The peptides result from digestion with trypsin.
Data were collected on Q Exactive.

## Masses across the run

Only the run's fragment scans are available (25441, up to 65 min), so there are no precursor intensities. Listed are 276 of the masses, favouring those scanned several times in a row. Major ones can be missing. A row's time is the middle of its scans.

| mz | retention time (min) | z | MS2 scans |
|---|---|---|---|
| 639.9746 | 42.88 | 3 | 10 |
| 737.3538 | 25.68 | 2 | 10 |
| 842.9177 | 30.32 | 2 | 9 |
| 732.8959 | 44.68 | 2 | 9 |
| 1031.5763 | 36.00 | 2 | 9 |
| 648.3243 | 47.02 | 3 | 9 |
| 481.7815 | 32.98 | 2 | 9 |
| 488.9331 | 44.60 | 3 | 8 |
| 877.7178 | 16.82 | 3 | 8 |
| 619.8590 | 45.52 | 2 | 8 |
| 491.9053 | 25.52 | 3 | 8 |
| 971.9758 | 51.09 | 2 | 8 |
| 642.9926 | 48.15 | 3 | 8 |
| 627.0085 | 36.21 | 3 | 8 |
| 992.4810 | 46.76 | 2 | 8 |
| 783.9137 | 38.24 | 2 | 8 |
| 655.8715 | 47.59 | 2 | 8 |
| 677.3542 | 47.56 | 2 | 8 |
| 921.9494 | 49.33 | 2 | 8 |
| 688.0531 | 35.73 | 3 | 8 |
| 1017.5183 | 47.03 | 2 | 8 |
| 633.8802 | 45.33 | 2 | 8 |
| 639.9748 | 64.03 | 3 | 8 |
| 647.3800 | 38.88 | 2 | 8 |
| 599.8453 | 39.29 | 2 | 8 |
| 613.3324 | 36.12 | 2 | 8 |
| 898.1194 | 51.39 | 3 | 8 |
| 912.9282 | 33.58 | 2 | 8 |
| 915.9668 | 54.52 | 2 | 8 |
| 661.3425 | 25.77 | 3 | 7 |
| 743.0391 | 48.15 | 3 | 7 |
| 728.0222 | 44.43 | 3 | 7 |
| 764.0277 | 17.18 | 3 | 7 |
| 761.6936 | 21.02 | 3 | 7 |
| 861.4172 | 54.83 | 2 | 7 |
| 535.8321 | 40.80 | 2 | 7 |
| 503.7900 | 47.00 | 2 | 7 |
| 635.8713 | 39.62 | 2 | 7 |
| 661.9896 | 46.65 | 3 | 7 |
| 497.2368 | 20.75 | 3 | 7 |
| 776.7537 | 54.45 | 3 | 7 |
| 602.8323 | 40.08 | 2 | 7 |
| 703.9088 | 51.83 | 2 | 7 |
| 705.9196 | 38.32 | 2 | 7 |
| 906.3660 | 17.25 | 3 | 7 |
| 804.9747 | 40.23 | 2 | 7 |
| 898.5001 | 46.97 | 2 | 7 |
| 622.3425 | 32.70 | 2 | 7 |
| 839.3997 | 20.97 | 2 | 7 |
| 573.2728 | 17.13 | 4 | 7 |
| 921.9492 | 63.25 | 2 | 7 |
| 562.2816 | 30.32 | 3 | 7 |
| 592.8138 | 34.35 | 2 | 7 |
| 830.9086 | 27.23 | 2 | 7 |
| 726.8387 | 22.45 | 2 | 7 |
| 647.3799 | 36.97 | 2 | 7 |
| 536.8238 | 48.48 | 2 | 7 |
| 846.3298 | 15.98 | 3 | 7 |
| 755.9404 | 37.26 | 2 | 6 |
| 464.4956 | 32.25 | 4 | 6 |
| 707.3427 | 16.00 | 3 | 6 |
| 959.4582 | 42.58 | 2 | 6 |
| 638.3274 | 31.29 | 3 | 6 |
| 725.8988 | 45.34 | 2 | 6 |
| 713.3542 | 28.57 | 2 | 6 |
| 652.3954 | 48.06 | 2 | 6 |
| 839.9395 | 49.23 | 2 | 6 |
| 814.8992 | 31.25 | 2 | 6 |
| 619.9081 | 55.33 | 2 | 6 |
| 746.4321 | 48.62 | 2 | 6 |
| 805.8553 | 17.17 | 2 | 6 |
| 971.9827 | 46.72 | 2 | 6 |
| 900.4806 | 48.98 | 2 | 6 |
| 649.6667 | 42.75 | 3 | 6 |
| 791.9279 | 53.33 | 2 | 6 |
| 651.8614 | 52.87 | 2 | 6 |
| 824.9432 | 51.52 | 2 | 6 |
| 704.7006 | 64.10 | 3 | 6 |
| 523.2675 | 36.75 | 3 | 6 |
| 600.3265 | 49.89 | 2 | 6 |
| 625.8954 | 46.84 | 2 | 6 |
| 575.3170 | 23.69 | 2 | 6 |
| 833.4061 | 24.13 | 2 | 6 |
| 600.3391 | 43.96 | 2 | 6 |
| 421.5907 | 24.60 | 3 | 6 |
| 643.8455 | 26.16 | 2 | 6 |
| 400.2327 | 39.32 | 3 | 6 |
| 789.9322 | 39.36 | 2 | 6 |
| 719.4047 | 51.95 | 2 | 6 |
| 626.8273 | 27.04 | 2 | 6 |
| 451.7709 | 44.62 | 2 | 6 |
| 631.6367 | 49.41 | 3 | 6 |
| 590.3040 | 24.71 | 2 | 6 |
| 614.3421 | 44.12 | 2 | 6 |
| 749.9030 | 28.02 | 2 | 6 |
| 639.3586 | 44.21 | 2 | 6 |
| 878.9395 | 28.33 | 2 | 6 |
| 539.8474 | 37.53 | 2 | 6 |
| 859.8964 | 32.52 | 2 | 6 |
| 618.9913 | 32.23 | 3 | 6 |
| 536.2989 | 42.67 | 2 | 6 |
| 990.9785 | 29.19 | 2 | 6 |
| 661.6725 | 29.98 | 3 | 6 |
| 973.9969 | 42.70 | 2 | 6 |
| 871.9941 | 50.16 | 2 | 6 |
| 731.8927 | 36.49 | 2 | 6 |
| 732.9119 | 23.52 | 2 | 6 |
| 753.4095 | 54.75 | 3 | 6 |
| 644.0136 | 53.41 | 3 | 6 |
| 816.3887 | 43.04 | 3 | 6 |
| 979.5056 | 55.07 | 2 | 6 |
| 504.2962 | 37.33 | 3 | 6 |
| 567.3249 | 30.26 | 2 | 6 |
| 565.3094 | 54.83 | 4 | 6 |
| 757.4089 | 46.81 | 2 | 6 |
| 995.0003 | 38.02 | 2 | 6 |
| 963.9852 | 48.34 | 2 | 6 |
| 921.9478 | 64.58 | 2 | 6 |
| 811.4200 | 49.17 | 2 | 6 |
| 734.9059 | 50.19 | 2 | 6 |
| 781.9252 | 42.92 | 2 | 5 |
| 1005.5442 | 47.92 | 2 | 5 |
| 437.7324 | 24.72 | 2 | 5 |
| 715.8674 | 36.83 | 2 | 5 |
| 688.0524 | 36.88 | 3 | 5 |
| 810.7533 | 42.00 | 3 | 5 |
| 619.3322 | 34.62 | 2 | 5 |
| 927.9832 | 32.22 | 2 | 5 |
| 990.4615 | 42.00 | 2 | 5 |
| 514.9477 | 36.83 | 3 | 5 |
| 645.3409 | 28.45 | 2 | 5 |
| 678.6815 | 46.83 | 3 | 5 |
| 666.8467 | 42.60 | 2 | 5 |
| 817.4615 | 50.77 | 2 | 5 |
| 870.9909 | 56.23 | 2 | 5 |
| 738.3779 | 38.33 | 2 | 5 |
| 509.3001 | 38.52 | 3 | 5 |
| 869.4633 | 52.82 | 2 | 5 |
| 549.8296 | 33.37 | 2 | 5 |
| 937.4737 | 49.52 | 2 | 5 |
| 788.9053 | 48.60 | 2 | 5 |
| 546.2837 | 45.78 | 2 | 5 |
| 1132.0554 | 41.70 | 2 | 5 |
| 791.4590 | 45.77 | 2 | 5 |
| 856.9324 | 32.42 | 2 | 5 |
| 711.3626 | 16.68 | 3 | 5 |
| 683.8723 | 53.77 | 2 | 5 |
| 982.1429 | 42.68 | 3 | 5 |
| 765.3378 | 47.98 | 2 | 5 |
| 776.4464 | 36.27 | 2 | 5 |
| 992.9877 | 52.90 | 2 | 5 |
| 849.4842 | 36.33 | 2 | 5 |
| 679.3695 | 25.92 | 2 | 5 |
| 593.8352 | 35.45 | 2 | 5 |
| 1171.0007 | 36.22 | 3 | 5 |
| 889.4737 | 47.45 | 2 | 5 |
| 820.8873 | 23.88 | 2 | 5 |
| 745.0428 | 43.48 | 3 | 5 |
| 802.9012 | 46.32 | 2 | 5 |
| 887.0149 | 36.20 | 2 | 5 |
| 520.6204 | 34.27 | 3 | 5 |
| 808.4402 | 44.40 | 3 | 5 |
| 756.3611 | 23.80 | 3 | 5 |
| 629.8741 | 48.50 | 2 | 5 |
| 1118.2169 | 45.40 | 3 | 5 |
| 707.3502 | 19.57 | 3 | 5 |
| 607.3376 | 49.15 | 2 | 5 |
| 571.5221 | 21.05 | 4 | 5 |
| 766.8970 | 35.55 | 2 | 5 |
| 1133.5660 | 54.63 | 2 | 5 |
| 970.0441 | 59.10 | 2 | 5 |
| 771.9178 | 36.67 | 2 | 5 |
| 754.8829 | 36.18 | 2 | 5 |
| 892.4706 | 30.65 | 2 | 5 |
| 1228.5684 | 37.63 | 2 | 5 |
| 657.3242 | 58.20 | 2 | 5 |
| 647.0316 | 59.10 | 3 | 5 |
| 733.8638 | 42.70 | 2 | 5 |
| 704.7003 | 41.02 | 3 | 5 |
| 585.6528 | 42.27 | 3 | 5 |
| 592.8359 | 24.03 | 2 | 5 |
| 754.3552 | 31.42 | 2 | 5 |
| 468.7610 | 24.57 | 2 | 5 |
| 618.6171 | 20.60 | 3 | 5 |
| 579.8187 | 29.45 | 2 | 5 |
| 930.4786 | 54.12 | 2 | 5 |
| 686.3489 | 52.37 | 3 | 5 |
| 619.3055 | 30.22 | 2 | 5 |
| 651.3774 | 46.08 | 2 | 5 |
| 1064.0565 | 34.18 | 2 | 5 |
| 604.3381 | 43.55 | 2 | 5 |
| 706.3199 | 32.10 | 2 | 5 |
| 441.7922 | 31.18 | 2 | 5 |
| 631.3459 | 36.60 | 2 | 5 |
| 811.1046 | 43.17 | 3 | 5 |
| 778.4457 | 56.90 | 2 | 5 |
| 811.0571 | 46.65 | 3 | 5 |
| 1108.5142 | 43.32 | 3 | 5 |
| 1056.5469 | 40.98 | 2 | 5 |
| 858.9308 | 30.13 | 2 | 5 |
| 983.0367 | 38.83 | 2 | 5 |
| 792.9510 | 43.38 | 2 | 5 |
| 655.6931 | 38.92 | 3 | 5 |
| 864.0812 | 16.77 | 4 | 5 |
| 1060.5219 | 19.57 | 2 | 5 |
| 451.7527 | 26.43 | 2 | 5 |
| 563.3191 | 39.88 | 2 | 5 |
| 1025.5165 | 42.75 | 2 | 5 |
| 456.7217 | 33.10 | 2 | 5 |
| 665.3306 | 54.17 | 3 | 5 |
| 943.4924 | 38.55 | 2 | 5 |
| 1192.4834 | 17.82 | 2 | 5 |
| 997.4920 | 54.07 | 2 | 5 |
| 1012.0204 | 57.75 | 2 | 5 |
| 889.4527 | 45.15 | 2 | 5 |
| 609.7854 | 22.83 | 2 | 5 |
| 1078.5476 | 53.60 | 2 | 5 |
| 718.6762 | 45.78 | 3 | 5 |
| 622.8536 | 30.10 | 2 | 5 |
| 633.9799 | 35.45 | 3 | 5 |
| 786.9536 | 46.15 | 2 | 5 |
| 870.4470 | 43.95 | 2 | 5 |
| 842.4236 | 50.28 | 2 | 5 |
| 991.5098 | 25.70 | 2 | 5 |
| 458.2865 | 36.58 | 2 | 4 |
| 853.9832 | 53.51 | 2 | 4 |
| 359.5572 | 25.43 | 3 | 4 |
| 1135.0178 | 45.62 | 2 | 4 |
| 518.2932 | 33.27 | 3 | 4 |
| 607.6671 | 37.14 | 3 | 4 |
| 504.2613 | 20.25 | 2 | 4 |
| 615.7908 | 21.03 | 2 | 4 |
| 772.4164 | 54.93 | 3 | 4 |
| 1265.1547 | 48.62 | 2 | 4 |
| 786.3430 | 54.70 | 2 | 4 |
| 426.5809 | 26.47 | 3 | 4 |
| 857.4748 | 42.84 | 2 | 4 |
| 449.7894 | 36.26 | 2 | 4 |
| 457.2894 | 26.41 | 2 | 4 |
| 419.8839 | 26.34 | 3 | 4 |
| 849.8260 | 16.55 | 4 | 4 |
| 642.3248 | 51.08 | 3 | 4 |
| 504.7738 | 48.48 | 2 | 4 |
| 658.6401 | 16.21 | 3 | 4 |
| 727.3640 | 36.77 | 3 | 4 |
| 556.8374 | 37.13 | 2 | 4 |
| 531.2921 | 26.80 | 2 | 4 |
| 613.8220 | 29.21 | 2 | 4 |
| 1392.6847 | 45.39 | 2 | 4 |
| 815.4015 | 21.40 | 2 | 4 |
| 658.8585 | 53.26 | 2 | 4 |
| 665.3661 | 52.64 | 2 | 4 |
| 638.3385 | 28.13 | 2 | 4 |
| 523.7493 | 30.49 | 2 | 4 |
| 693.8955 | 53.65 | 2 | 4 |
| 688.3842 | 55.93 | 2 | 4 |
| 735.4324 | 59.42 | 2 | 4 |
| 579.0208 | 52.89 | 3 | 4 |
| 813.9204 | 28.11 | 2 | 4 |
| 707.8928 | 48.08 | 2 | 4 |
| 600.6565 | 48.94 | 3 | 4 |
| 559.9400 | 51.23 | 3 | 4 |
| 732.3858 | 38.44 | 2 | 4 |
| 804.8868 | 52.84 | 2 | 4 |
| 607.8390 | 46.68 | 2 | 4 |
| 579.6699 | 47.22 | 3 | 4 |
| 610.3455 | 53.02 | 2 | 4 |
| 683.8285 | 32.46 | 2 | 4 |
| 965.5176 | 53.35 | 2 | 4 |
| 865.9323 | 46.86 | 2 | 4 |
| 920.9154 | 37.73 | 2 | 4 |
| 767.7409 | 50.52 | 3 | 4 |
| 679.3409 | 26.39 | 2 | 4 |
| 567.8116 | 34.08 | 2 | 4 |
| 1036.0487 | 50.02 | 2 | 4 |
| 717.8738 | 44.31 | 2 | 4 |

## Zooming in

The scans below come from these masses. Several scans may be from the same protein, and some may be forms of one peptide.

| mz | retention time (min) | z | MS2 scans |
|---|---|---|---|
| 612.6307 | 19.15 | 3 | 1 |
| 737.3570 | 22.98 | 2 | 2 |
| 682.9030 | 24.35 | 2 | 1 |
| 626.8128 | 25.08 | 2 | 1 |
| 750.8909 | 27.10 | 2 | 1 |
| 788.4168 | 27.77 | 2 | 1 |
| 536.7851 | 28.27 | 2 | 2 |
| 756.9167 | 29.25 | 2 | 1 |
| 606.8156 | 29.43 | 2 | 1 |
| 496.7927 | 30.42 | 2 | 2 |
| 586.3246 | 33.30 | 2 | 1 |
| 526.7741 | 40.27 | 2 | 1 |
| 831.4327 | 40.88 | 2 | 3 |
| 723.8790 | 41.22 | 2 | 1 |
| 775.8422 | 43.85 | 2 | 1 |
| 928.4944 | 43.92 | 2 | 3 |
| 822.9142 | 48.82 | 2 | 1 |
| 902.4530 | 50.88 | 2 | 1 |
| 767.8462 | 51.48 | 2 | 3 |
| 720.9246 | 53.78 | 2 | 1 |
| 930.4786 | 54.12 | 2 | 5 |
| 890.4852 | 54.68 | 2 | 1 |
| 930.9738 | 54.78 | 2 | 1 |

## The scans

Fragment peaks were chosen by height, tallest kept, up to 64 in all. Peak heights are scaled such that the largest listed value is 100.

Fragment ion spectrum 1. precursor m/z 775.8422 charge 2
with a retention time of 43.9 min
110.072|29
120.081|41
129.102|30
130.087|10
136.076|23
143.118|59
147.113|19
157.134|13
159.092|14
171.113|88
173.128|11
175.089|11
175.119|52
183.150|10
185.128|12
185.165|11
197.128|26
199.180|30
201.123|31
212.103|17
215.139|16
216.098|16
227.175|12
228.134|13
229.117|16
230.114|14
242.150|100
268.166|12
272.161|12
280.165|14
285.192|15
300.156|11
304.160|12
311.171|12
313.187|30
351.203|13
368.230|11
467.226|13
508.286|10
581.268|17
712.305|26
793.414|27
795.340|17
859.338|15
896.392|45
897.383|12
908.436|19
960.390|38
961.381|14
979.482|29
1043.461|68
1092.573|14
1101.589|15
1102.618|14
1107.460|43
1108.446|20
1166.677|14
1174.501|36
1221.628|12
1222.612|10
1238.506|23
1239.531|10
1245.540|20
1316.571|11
Match: GLAAMFTM[+15.9949]MNYER
P(correct): 95%
Identified fragments:
242.150 b3+
171.113 b2+
1043.461 y8-CH4SO+
143.118 a2+
175.119 y1+
896.392 y7-CH4SO+
1107.460 y8+
120.081 imm F
960.390 y7+
1174.501 y9-CH4SO+
313.187 b4+
712.305 y5+
1238.506 y9+
136.076 imm Y
1245.540 y10-CH4SO+
795.340 y6-CH4SO+
581.268 y4+
285.192 a4+
859.338 y6+
467.226 y3+
304.160 y2+
1316.571 y11-CH4SO+

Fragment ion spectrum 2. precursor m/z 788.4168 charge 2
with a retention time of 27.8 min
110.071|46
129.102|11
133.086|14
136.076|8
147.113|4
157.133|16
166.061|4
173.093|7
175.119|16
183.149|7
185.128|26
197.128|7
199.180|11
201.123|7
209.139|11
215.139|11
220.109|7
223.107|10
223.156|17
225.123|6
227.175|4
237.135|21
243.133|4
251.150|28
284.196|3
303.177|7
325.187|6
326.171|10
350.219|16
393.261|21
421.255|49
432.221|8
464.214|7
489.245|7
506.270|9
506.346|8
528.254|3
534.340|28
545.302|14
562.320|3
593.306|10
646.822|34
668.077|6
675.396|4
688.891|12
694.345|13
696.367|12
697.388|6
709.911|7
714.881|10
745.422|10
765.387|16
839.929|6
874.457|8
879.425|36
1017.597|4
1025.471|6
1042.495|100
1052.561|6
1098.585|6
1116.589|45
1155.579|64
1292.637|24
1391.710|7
Match: AIVHLYNATSPSFR
P(correct): 99%
Identified fragments:
1042.495 y9+
1155.579 y10+
421.255 b4+
110.071 imm H
879.425 y8+
646.822 y11++
251.150 internal-HL
534.340 b5+
185.128 b2+
1292.637 y11+
237.135 internal-VH
393.261 a4+
223.156 internal-HL-CO
765.387 y7+
157.133 a2+
350.219 internal-IVH
175.119 y1+
694.345 y6+
209.139 internal-VH-CO
593.306 y5+
506.270 y4+
506.346 a5+
136.076 imm Y
489.245 y4-NH3+
173.093 internal-AT
1391.710 y12+
1052.561 b10-H2O+
1025.471 y9-NH3+
284.196 b3+
528.254 internal-HLYN

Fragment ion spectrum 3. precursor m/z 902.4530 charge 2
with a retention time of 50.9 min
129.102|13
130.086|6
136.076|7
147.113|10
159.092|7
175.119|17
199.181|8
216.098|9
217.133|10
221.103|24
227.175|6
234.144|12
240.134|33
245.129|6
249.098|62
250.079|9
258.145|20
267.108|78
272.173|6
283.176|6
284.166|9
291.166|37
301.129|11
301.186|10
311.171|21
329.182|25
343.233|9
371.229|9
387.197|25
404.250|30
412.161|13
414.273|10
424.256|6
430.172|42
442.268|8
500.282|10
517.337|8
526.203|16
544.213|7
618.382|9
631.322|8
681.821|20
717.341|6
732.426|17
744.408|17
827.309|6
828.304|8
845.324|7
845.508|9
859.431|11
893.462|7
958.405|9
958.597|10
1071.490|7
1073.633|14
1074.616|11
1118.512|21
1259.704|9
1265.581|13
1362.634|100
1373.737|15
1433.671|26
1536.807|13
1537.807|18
Match: GSLIAPFGSDDIMLPDR
P(correct): 99%
Identified fragments:
1362.634 y12+
240.134 b3-H2O+
1433.671 y13+
387.197 y3+
1118.512 y10+
258.145 b3+
681.821 y12++
744.408 y6+
175.119 y1+
1265.581 y11+
859.431 y7+
414.273 a5+
500.282 y4+
371.229 b4+
343.233 a4+
442.268 b5+
631.322 y5+
424.256 b5-H2O+
717.341 y13++
Probably mixed in: EHYNWDLINTIIGSK, 2+, precursor 901.96. Ions: y1+ 147.113, y2+ 234.144, b2+ 267.108, y3+ 291.166, y4+ 404.250, b3+ 430.172, y5+ 517.337, b4+ 544.213, y6+ 618.382, y7+ 732.426, b6+ 845.324, y8+ 845.508, b7+ 958.405, y9+ 958.597, b8+ 1071.490, y11+ 1259.704, y12+ 1373.737, y13+ 1536.807

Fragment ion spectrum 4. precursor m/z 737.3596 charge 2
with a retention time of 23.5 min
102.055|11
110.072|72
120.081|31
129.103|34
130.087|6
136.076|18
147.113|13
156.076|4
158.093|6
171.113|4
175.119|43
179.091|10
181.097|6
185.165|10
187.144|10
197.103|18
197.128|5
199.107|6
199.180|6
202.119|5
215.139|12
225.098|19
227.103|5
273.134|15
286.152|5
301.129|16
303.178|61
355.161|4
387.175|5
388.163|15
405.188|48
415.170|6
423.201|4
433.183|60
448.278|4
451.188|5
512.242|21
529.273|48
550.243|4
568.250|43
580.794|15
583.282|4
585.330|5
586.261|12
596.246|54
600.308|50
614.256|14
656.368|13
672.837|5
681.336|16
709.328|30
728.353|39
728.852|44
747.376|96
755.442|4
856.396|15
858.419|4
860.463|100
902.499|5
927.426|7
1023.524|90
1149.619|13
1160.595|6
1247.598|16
Match: EPSHYIFAPEQR
P(correct): 99%
Identified fragments:
860.463 y7+
747.376 y6+
1023.524 y8+
110.072 imm H
303.178 y2+
433.183 b4-H2O+
596.246 b5-H2O+
600.308 y5+
529.273 y4+
728.852 p-NH3++
175.119 y1+
728.353 p-H2O++
120.081 imm F
709.328 b6-H2O+
512.242 y4-NH3+
225.098 internal-SH
136.076 imm Y
197.103 internal-SH-CO
301.129 internal-HY
388.163 internal-SHY
273.134 internal-HY-CO
856.396 b7-H2O+
580.794 y9++
614.256 b5+
586.261 a5+
102.055 a1+
927.426 b8-H2O+
199.107 a2+
158.093 y1-NH3+
1160.595 y9+
672.837 y11++
227.103 b2+
451.188 b4+
286.152 y2-NH3+
355.161 internal-PEQ
583.282 y5-NH3+
423.201 a4+

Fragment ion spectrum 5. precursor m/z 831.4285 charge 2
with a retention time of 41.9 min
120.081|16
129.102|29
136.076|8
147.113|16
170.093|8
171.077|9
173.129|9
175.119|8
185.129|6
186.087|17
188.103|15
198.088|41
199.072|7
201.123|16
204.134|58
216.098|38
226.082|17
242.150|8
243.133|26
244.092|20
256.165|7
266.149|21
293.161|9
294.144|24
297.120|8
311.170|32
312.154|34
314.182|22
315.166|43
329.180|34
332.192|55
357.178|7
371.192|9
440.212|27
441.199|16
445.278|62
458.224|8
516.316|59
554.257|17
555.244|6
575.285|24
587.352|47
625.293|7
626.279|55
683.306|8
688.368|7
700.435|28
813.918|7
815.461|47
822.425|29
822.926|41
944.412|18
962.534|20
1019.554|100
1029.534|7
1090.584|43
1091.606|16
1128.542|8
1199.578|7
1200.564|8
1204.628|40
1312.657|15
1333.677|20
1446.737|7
Match: QSLENAGFDLAALQGK
P(correct): 99%
Identified fragments:
1019.554 y10+
445.278 y4+
516.316 y5+
204.134 y2+
626.279 b6-NH3+
332.192 y3+
587.352 y6+
815.461 y8+
315.166 y3-NH3+
1090.584 y11+
198.088 b2-H2O+
822.926 p-NH3++
1204.628 y12+
216.098 b2+
329.180 b3+
312.154 b3-NH3+
311.170 b3-H2O+
129.102 y1-H2O+
822.425 p-H2O++
700.435 y7+
440.212 b4-H2O+
243.133 internal-LE
314.182 y3-H2O+
962.534 y9+
1333.677 y13+
244.092 internal-EN
944.412 b9-H2O+
554.257 b5-H2O+
226.082 internal-EN-H2O
186.087 internal-NA
441.199 b4-NH3+
147.113 y1+
201.123 internal-SL
120.081 imm F
1312.657 b13-H2O+
188.103 a2+
371.192 internal-DLAA
173.129 internal-SL-CO
1200.564 b12-NH3+
1128.542 b11-H2O+
242.150 internal-LQ
683.306 b7-NH3+
458.224 b4+
1199.578 b12-H2O+
357.178 internal-LEN
199.072 b2-NH3+
625.293 b6-H2O+
1446.737 y14+
256.165 internal-LAA
555.244 b5-NH3+
185.129 internal-LA

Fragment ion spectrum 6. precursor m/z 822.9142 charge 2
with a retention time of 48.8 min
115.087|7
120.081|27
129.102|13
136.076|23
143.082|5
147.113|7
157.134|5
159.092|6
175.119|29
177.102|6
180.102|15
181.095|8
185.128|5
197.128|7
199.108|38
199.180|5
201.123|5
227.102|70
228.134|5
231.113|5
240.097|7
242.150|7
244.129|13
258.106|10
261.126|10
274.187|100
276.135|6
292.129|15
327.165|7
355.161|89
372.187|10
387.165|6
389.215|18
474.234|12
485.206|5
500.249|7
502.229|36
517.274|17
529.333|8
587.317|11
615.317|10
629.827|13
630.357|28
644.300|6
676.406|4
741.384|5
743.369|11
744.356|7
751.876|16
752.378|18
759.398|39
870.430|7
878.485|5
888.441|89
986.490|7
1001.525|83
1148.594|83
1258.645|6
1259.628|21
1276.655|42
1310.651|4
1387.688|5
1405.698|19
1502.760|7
Match: AAPEQFIEELQDVR
P(correct): 99%
Identified fragments:
274.187 y2+
355.161 internal-PEQ
888.441 y7+
1148.594 y9+
1001.525 y8+
227.102 internal-PE
1276.655 y10+
759.398 y6+
199.108 internal-PE-CO
502.229 internal-PEQF
175.119 y1+
630.357 y5+
120.081 imm F
1259.628 y10-NH3+
1405.698 y11+
389.215 y3+
752.378 y12++ iso1
517.274 y4+
751.876 y12++
629.827 y10-H2O++
743.369 y12-NH3++
372.187 y3-NH3+
258.106 internal-EQ
615.317 internal-PEQFI
1502.760 y12+
870.430 y7-H2O+
115.087 a2+
744.356 internal-PEQFIE
240.097 internal-EQ-H2O
500.249 y4-NH3+
242.150 internal-LQ
644.300 b6+
276.135 internal-QF
1258.645 y10-H2O+
1387.688 y11-H2O+
143.082 b2+
741.384 y6-H2O+

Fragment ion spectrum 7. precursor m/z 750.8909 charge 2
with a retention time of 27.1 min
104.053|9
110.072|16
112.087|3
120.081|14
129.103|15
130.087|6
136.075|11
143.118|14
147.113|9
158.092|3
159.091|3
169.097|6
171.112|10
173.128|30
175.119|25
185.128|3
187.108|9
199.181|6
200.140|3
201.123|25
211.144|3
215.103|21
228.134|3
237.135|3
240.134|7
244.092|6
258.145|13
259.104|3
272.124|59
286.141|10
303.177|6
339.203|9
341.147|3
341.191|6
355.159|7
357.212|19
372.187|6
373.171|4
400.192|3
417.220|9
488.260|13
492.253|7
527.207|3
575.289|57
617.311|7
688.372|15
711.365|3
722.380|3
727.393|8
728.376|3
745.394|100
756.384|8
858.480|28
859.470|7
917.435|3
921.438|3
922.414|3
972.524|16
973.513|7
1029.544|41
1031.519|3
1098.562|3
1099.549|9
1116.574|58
Match: VDGLSGNLGISANQR
P(correct): 99%
Identified fragments:
745.394 y7+
272.124 b3+
1116.574 y11+
575.289 y5+
1029.544 y10+
173.128 internal-LS-CO
858.480 y8+
175.119 y1+
201.123 internal-LS
215.103 b2+
972.524 y9+
688.372 y6+
143.118 internal-GL-CO
258.145 internal-GLS
488.260 y4+
171.112 internal-GL
286.141 internal-DGL
417.220 y3+
187.108 a2+
1099.549 y11-NH3+
756.384 b8+
240.134 internal-GLS-H2O
303.177 y2+
372.187 internal-LSGN
373.171 internal-DGLS
158.092 y1-NH3+
259.104 internal-SGN
228.134 internal-NL
112.087 imm R-NH3
1098.562 y11-H2O+
200.140 internal-NL-CO
400.192 y3-NH3+

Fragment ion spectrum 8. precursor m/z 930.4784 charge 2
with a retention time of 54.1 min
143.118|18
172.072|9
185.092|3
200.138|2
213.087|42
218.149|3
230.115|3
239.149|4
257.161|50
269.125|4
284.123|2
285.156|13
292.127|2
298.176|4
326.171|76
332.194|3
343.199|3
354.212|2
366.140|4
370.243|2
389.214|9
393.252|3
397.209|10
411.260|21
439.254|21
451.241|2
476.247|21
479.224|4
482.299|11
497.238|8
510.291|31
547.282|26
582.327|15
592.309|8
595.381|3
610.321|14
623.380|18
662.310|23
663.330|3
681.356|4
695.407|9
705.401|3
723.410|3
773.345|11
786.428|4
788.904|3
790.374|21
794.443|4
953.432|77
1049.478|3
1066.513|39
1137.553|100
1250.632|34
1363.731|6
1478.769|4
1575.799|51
Match: GGGIPDLIAIYQDASGNAK
P(correct): 99%
Identified fragments:
1137.553 y11+
953.432 y9+
326.171 internal-IPD
1575.799 y15+
257.161 a4+
213.087 internal-PD
1066.513 y10+
1250.632 y12+
510.291 internal-PDLIA
547.282 y6+
662.310 y7+
476.247 y5+
439.254 internal-IPDL
790.374 y8+
623.380 internal-PDLIAI
582.327 a7+
610.321 b7+
285.156 b4+
773.345 y8-NH3+
389.214 y4+
172.072 b3+
695.407 a8+
592.309 b7-H2O+
497.238 b6+
1363.731 y13+
479.224 b6-H2O+
794.443 b9+
1478.769 y14+
723.410 b8+
332.194 y3+
1049.478 y10-NH3+
705.401 b8-H2O+
185.092 internal-PD-CO
218.149 y2+
292.127 internal-YQ
200.138 y2-H2O+

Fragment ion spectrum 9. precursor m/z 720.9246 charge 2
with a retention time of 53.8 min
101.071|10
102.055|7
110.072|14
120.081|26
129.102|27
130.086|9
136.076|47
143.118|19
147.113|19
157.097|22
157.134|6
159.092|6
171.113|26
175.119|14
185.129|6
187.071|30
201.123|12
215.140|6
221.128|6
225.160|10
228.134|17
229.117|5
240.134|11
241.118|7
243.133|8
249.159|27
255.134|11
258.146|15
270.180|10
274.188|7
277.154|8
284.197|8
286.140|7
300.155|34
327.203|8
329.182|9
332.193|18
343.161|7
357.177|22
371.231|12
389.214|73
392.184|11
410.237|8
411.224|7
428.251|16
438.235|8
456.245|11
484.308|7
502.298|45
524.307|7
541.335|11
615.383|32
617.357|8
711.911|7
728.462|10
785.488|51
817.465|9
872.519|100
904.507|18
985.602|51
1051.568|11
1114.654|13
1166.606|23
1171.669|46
Match: VGLGELSGLLLGGQK
P(correct): 99%
Identified fragments:
872.519 y9+
389.214 y4+
785.488 y8+
985.602 y10+
1171.669 y12+
502.298 y5+
300.155 internal-LGE
615.383 y6+
187.071 internal-GE
129.102 a2+
171.113 internal-GL
357.177 internal-GLGE
157.097 b2+
147.113 y1+
143.118 internal-GL-CO
332.193 y3+
228.134 internal-GLG
428.251 y9-NH3++
258.146 y2-NH3+
1114.654 y11+
371.231 internal-LSGL
201.123 internal-LS
456.245 b5+
270.180 b3+
728.462 y7+
101.071 imm Q
130.086 y1-NH3+
243.133 internal-EL
327.203 b4+
438.235 b5-H2O+
284.197 internal-GLL
102.055 imm E
215.140 internal-EL-CO

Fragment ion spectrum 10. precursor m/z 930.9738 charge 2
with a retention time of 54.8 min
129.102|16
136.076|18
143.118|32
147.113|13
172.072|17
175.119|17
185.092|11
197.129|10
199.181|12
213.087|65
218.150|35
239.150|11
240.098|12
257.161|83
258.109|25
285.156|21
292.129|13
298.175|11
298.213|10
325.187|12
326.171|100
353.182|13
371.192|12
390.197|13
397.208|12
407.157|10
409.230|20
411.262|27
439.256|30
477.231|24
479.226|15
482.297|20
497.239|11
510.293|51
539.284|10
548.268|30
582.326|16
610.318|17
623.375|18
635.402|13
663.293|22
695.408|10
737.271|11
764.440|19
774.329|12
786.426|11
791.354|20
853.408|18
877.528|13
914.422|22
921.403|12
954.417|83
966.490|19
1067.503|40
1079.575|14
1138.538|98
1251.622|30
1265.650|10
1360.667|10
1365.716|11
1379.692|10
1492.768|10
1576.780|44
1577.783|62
Against scan 8, the neutral mass is about 0.99 Da heavier. Shared peaks include that scan's b3+, b4+, b6+, b7+ and y2+. Shifted by that mass: scan 8's y4+ to 390.197, y5+ to 477.231, y6+ to 548.268, y7+ to 663.293, y8+ to 791.354.
Match: GGGIPDLIAIYQDASGN[+0.9840]AK
P(correct): 98%
Identified fragments:
326.171 internal-IPD
1138.538 y11+
954.417 y9+
257.161 a4+
1577.783 y15+ iso1
510.293 internal-PDLIA
1576.780 y15+
1067.503 y10+
218.150 y2+
1251.622 y12+
439.256 internal-IPDL
548.268 y6+
477.231 y5+
663.293 y7+
285.156 b4+
791.354 y8+
136.076 imm Y
623.375 internal-PDLIAI
172.072 b3+
610.318 b7+
582.326 a7+
129.102 y1-H2O+
479.226 b6-H2O+
390.197 y4+
147.113 y1+
774.329 y8-NH3+
325.187 internal-GGIP
497.239 b6+
407.157 internal-YQD
298.213 internal-LIA

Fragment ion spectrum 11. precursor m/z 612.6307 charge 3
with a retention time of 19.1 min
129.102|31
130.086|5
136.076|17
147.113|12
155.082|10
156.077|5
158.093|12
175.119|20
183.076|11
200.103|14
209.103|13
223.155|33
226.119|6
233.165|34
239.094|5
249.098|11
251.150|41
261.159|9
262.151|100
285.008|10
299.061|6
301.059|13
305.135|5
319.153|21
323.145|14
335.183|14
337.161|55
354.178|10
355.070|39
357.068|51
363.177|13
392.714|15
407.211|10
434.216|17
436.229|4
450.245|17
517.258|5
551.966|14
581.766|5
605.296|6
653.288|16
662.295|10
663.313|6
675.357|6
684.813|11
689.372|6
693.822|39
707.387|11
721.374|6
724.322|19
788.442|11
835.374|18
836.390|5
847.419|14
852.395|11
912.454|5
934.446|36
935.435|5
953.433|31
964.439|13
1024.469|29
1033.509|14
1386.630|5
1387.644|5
Match: AQHLPGAHATQAFEDSR
P(correct): 99%
Identified fragments:
262.151 y2+
337.161 b3+
251.150 internal-HL
693.822 y13++
223.155 internal-HL-CO
953.433 y8+
1024.469 y9+
319.153 b3-H2O+
175.119 y1+
724.322 y6+
450.245 b4+
434.216 internal-PGAHA
653.288 y5+
200.103 b2+
363.177 internal-PGAH
209.103 internal-AH
158.093 y1-NH3+
183.076 b2-NH3+
684.813 y13-H2O++
155.082 internal-PG
226.119 internal-PGA
675.357 b7+
1387.644 y13+ iso1
1386.630 y13+

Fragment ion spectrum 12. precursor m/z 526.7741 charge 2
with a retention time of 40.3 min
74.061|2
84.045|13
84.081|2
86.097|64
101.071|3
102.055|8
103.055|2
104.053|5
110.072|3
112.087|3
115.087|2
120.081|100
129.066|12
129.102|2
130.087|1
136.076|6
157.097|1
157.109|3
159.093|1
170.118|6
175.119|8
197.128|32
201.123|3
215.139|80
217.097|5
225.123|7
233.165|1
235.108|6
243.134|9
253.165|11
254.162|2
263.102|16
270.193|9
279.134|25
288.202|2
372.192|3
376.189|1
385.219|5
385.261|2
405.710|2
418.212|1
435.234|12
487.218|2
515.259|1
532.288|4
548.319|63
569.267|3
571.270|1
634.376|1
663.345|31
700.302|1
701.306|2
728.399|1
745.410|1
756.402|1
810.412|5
Match: EIFDLRPY
P(correct): 99%
Identified fragments:
120.081 imm F
215.139 a2+
86.097 imm L/I
548.319 y4+
663.345 y5+
279.134 y2+
263.102 internal-FD
84.045 imm E-H2O
435.234 y3+
243.134 b2+
270.193 internal-LR
102.055 a1+
225.123 b2-H2O+
235.108 internal-FD-CO
136.076 imm Y
810.412 y6+
385.219 internal-DLR
532.288 internal-FDLR
112.087 imm R-NH3
372.192 b3-H2O+
254.162 internal-RP
487.218 b4-H2O+
405.710 y6++
418.212 y3-NH3+
756.402 b6-H2O+
376.189 internal-IFD

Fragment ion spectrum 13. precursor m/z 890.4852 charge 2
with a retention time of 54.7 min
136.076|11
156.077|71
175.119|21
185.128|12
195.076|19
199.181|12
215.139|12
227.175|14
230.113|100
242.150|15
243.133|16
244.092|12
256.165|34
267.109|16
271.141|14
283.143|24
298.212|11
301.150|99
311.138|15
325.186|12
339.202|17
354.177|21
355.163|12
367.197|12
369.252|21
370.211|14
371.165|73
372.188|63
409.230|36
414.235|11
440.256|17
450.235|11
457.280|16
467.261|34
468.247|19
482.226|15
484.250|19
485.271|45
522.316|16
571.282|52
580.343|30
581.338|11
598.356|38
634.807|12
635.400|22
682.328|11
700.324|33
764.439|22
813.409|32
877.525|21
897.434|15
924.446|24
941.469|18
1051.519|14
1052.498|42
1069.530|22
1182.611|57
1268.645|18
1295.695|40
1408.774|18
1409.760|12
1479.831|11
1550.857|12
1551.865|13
Match: TQAALLLQQLESISQH
P(correct): 99%
Identified fragments:
230.113 b2+
301.150 b3+
371.165 y3+
156.077 y1+
372.188 b4+
1182.611 y10+
571.282 y5+
485.271 b5+
1052.498 y9-NH3+
1295.695 y11+
598.356 b6+
467.261 b5-H2O+
256.165 internal-AAL
700.324 y6+
813.409 y7+
580.343 b6-H2O+
924.446 y8-NH3+
283.143 b3-H2O+
1069.530 y9+
354.177 b4-H2O+
369.252 internal-AALL
468.247 b5-NH3+
484.250 y4+
941.469 y8+
1408.774 y12+
457.280 a5+
267.109 y2-NH3+
243.133 internal-LE
242.150 internal-LQ
1051.519 y9-H2O+
227.175 internal-LL
370.211 internal-LQQ
271.141 internal-QAA
1551.865 y14+ iso1
215.139 internal-LE-CO
1550.857 y14+
355.163 b4-NH3+
185.128 internal-AL
199.181 internal-LL-CO
298.212 internal-ALL

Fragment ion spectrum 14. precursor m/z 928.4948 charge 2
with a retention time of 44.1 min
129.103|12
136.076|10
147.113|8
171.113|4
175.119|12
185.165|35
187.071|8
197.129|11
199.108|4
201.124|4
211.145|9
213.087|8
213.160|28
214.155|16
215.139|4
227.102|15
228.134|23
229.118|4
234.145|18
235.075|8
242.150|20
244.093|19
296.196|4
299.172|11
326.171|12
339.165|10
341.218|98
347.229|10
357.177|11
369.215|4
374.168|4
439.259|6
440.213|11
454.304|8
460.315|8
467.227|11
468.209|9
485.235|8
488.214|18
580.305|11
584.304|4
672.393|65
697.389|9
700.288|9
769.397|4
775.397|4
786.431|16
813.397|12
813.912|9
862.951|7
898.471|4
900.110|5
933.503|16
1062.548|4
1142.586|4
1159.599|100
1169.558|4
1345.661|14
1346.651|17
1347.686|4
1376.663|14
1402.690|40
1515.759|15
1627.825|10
Match: IVQLGGEPEFNPDLLSK
P(correct): 99%
Identified fragments:
1159.599 y10+
341.218 b3+
672.393 y6+
1402.690 y13+
185.165 a2+
213.160 b2+
228.134 internal-VQ
242.150 internal-QL
244.093 internal-GGE
488.214 internal-PEFN
234.145 y2+
786.431 y7+
214.155 internal-QL-CO
933.503 y8+
1515.759 y14+
227.102 internal-EP
1345.661 y12+
129.103 y1-H2O+
326.171 internal-PDL
580.305 y10++
440.213 internal-NPDL
357.177 internal-LGGE
299.172 internal-QLG
347.229 y3+
697.389 b7+
460.315 y4+
213.087 internal-PD
147.113 y1+
187.071 internal-GE
454.304 b4+
862.951 y16-H2O++
201.124 internal-LS
374.168 internal-PEF
171.113 internal-LG
1062.548 y9+
229.118 internal-DL
199.108 internal-EP-CO

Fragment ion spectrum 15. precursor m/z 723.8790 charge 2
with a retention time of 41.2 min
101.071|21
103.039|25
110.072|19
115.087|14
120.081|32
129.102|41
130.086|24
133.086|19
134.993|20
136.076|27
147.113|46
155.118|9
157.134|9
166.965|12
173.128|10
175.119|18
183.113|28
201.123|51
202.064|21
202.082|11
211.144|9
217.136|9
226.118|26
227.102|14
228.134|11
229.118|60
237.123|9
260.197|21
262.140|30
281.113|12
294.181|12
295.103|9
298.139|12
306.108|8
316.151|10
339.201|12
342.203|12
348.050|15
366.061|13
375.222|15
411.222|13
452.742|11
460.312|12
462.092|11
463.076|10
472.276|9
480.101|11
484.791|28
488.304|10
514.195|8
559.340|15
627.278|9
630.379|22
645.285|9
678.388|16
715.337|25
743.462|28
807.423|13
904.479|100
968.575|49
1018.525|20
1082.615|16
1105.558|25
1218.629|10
Match: no reliable match

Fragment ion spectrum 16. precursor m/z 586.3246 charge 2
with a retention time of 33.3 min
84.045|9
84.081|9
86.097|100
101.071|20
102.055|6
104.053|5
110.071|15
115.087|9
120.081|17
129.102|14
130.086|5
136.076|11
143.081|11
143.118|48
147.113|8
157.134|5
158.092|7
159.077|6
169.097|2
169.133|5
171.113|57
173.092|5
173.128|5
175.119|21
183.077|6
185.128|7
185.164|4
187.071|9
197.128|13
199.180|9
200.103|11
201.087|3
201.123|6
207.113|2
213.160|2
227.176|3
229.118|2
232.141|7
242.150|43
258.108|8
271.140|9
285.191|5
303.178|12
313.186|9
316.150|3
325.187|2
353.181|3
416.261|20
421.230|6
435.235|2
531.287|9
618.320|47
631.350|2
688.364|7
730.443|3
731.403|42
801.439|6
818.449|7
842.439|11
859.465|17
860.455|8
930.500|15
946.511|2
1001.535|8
Match: GLAAQLSDIAGR
P(correct): 99%
Identified fragments:
86.097 imm L/I
171.113 b2+
143.118 a2+
618.320 y6+
242.150 b3+
731.403 y7+
175.119 y1+
416.261 y4+
101.071 imm Q
859.465 y8+
930.500 y9+
303.178 y3+
143.081 internal-AA
200.103 internal-AQ
842.439 y8-NH3+
313.186 b4+
531.287 y5+
271.140 internal-AAQ
84.045 imm Q-NH3
115.087 internal-AA-CO
1001.535 y10+
158.092 y1-NH3+
232.141 y2+
185.128 internal-LA
201.123 internal-LS
421.230 y8-H2O++
157.134 internal-LA-CO
285.191 a4+
173.128 internal-LS-CO
316.150 internal-LSD
229.118 internal-DI

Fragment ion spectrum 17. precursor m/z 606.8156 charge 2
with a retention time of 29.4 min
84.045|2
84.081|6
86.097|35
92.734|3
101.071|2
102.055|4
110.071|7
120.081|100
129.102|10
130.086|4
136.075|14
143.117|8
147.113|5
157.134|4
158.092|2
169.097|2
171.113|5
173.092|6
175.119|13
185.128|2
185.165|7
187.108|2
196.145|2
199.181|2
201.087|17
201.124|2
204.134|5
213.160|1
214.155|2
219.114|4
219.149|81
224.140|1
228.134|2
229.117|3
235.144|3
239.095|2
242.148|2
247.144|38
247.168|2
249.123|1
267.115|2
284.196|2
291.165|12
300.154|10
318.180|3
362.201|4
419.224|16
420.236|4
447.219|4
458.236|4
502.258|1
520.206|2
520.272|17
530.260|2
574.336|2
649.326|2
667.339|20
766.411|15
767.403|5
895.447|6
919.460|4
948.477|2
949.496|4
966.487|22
Match: FVAEVFTGASGK
P(correct): 99%
Identified fragments:
120.081 imm F
219.149 a2+
247.144 b2+
966.487 y10+
667.339 y7+
520.272 y6+
201.087 internal-AE
419.224 y5+
766.411 y8+
291.165 y3+
300.154 internal-VAE
129.102 y1-H2O+
143.117 internal-VA-CO
173.092 internal-AE-CO
895.447 y9+
84.081 imm K-NH3
147.113 y1+
204.134 y2+
171.113 internal-VA
102.055 imm E
362.201 y4+
130.086 y1-NH3+
447.219 b4+
318.180 b3+
229.117 internal-EV
201.124 internal-EV-CO
84.045 imm E-H2O
649.326 y7-H2O+
948.477 y10-H2O+
187.108 y2-NH3+
502.258 y6-H2O+
249.123 internal-FT

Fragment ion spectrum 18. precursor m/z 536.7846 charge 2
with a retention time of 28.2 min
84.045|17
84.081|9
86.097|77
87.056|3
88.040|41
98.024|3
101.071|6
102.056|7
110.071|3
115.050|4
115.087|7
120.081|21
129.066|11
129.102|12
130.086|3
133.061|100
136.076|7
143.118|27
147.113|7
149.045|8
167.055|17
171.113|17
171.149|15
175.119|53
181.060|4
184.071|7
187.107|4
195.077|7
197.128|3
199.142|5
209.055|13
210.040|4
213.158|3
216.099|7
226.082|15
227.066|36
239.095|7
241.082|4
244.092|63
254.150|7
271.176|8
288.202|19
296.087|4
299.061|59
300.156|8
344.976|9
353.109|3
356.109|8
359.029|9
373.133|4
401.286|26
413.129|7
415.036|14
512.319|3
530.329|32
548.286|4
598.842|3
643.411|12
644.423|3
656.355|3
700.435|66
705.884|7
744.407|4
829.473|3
Match: DQEGLEIIR
P(correct): 99%
Identified fragments:
86.097 imm L/I
700.435 y6+
244.092 b2+
175.119 y1+
88.040 a1+
227.066 b2-NH3+
530.329 y4+
143.118 internal-GL-CO
401.286 y3+
288.202 y2+
171.113 internal-GL
84.045 imm E-H2O
226.082 b2-H2O+
643.411 y5+
300.156 internal-EGL
356.109 b3-NH3+
271.176 y2-NH3+
102.056 imm E
413.129 b4-NH3+
216.099 a2+
101.071 imm Q
373.133 b3+
512.319 y4-H2O+
829.473 y7+

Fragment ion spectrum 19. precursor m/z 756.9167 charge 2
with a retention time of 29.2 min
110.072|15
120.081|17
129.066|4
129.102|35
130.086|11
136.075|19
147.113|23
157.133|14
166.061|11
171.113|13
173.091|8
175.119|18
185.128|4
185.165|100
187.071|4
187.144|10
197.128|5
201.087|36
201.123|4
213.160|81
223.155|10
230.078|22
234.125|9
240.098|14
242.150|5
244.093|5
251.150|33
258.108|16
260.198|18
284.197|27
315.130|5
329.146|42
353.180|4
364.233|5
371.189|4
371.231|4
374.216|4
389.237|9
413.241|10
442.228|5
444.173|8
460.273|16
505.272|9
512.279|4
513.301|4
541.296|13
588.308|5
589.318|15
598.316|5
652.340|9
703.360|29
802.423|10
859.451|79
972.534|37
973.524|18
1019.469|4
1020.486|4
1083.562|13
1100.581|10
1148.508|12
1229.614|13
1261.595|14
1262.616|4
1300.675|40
Match: IVAEQLGVNEAEIK
P(correct): 99%
Identified fragments:
185.165 a2+
213.160 b2+
859.451 y8+
329.146 internal-AEQ
1300.675 y12+
972.534 y9+
201.087 internal-AE
129.102 y1-H2O+
703.360 y6+
284.197 b3+
147.113 y1+
260.198 y2+
258.108 internal-EQ
460.273 y4+
589.318 y5+
240.098 internal-EQ-H2O
171.113 internal-VA
541.296 b5+
1083.562 y10-NH3+
130.086 y1-NH3+
1100.581 y10+
802.423 y7+
413.241 b4+
389.237 y3+
444.173 internal-NEAE
173.091 internal-AE-CO
442.228 internal-AEQL
244.093 internal-NE
315.130 internal-NEA
242.150 internal-QL
371.189 internal-EQL
513.301 a5+
353.180 internal-EQL-H2O
371.231 y3-H2O+

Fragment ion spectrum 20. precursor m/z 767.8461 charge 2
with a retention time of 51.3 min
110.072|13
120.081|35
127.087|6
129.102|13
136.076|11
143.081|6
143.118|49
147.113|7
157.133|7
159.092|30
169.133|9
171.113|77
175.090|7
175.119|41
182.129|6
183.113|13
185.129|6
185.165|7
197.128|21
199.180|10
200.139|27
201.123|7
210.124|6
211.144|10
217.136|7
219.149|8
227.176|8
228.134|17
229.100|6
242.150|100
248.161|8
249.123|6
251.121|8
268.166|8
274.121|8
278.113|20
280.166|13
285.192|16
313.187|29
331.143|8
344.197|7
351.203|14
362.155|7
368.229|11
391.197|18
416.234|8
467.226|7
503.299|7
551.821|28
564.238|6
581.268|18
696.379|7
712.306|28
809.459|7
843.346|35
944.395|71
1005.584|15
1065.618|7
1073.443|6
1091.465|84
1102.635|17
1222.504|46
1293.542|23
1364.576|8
Relative to scan 1, this peptide measures about 15.99 Da lighter. The peaks in common include that scan's b2+, b3+, b4+, y1+, y3+, y4+ and y5+. Shifted by that mass: that scan's y6+ to 843.346, y7+ to 944.395, y8+ to 1091.465, y9+ to 1222.504.
Match: GLAAMFTMMNYER
P(correct): 99%
Identified fragments:
242.150 b3+
1091.465 y8+
171.113 b2+
944.395 y7+
143.118 a2+
1222.504 y9+
175.119 y1+
843.346 y6+
120.081 imm F
313.187 b4+
712.306 y5+
1293.542 y10+
278.113 internal-NY
581.268 y4+
285.192 a4+
136.076 imm Y
1364.576 y11+
274.121 internal-AAM
157.133 internal-LA-CO
467.226 y3+
564.238 y4-NH3+
185.129 internal-LA
1073.443 y8-H2O+
143.081 internal-AA
249.123 internal-FT
Probably mixed in: FVWPPVIAALHER, 2+, precursor 767.93. Ions: y6+ 696.379, y7+ 809.459, y9+ 1005.584, y10+ 1102.635

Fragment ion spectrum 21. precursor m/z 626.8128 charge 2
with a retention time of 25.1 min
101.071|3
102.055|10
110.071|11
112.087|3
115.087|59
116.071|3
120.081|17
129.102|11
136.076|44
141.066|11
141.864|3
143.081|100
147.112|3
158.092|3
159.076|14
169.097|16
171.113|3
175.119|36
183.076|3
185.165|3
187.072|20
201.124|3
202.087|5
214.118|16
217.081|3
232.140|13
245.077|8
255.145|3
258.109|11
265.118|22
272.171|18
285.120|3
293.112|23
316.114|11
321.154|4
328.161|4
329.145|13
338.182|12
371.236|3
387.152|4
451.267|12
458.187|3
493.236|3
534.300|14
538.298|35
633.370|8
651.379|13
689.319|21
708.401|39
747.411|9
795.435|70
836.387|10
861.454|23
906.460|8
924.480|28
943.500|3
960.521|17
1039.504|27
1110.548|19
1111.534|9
Match: AAADESGLSLYR
P(correct): 99%
Identified fragments:
143.081 b2+
795.435 y7+
115.087 a2+
136.076 imm Y
708.401 y6+
175.119 y1+
538.298 y4+
924.480 y8+
1039.504 y9+
187.072 internal-AD
1110.548 y10+
214.118 b3+
159.076 internal-AD-CO
651.379 y5+
329.145 b4+
338.182 y2+
451.267 y3+
316.114 internal-ADE
258.109 internal-AAD
102.055 imm E
245.077 internal-DE
906.460 y8-H2O+
633.370 y5-H2O+
387.152 internal-AADE
321.154 y2-NH3+
112.087 imm R-NH3
217.081 internal-ES
201.124 internal-LS
458.187 b5+
158.092 y1-NH3+
171.113 internal-GL

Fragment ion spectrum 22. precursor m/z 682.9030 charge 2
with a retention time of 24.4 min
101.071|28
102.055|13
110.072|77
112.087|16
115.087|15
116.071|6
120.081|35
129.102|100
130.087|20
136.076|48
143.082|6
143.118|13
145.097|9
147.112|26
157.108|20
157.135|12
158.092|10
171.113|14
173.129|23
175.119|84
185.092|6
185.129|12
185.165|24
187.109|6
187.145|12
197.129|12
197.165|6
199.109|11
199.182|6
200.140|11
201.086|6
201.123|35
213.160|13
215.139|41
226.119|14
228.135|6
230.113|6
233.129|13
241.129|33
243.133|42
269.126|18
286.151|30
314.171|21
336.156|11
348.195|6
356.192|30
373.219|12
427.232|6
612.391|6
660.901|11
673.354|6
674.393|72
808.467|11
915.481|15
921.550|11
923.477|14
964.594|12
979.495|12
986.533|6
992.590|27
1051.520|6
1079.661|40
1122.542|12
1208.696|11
Match: REPQALILAPTR
P(correct): 99%
Identified fragments:
175.119 y1+
674.393 p-NH3++
1079.661 y10+
286.151 b2+
356.192 y3-NH3+
101.071 imm Q
992.590 b9+
157.108 y1-H2O+
269.126 b2-NH3+
112.087 imm R-NH3
102.055 imm E
964.594 y9-H2O+
373.219 y3+
808.467 b7+
1208.696 y11+
921.550 b8+
158.092 y1-NH3+
348.195 b6++
427.232 y4-NH3+

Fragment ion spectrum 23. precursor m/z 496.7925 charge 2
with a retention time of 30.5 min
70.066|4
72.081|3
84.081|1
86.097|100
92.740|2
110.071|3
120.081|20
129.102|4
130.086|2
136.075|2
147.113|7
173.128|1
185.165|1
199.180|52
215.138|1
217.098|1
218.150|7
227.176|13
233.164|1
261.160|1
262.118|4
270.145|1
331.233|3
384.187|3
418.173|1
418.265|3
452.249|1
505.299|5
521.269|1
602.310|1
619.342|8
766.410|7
Match: LLFNSSLAK
P(correct): 99%
Identified fragments:
86.097 imm L/I
199.180 a2+
120.081 imm F
227.176 b2+
619.342 y6+
218.150 y2+
147.113 y1+
766.410 y7+
505.299 y5+
129.102 y1-H2O+
262.118 internal-FN
331.233 y3+
418.265 y4+
130.086 y1-NH3+
261.160 internal-LF
84.081 imm K-NH3
602.310 y6-NH3+
233.164 internal-LF-CO

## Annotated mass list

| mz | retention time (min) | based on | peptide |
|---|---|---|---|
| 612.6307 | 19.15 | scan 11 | AQHLPGAHATQAFEDSR |
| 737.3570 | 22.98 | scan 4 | EPSHYIFAPEQR |
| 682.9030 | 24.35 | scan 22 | REPQALILAPTR |
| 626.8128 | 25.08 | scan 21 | AAADESGLSLYR |
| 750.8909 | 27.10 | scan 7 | VDGLSGNLGISANQR |
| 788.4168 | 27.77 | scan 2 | AIVHLYNATSPSFR |
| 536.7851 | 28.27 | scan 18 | DQEGLEIIR |
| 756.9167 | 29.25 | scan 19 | IVAEQLGVNEAEIK |
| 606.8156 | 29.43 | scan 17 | FVAEVFTGASGK |
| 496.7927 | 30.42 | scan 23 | LLFNSSLAK |
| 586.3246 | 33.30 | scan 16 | GLAAQLSDIAGR |
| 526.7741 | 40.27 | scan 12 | EIFDLRPY |
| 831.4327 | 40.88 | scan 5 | QSLENAGFDLAALQGK |
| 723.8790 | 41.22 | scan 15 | unknown |
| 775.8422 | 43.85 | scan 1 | GLAAMFTM[+15.9949]MNYER |
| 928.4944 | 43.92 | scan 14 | IVQLGGEPEFNPDLLSK |
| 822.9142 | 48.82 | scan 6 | AAPEQFIEELQDVR |
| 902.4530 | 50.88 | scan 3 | GSLIAPFGSDDIMLPDR |
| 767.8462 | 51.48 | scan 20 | GLAAMFTMMNYER |
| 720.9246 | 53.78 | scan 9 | VGLGELSGLLLGGQK |
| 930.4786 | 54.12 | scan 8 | GGGIPDLIAIYQDASGNAK |
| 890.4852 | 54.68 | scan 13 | TQAALLLQQLESISQH |
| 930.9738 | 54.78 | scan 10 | GGGIPDLIAIYQDASGN[+0.9840]AK |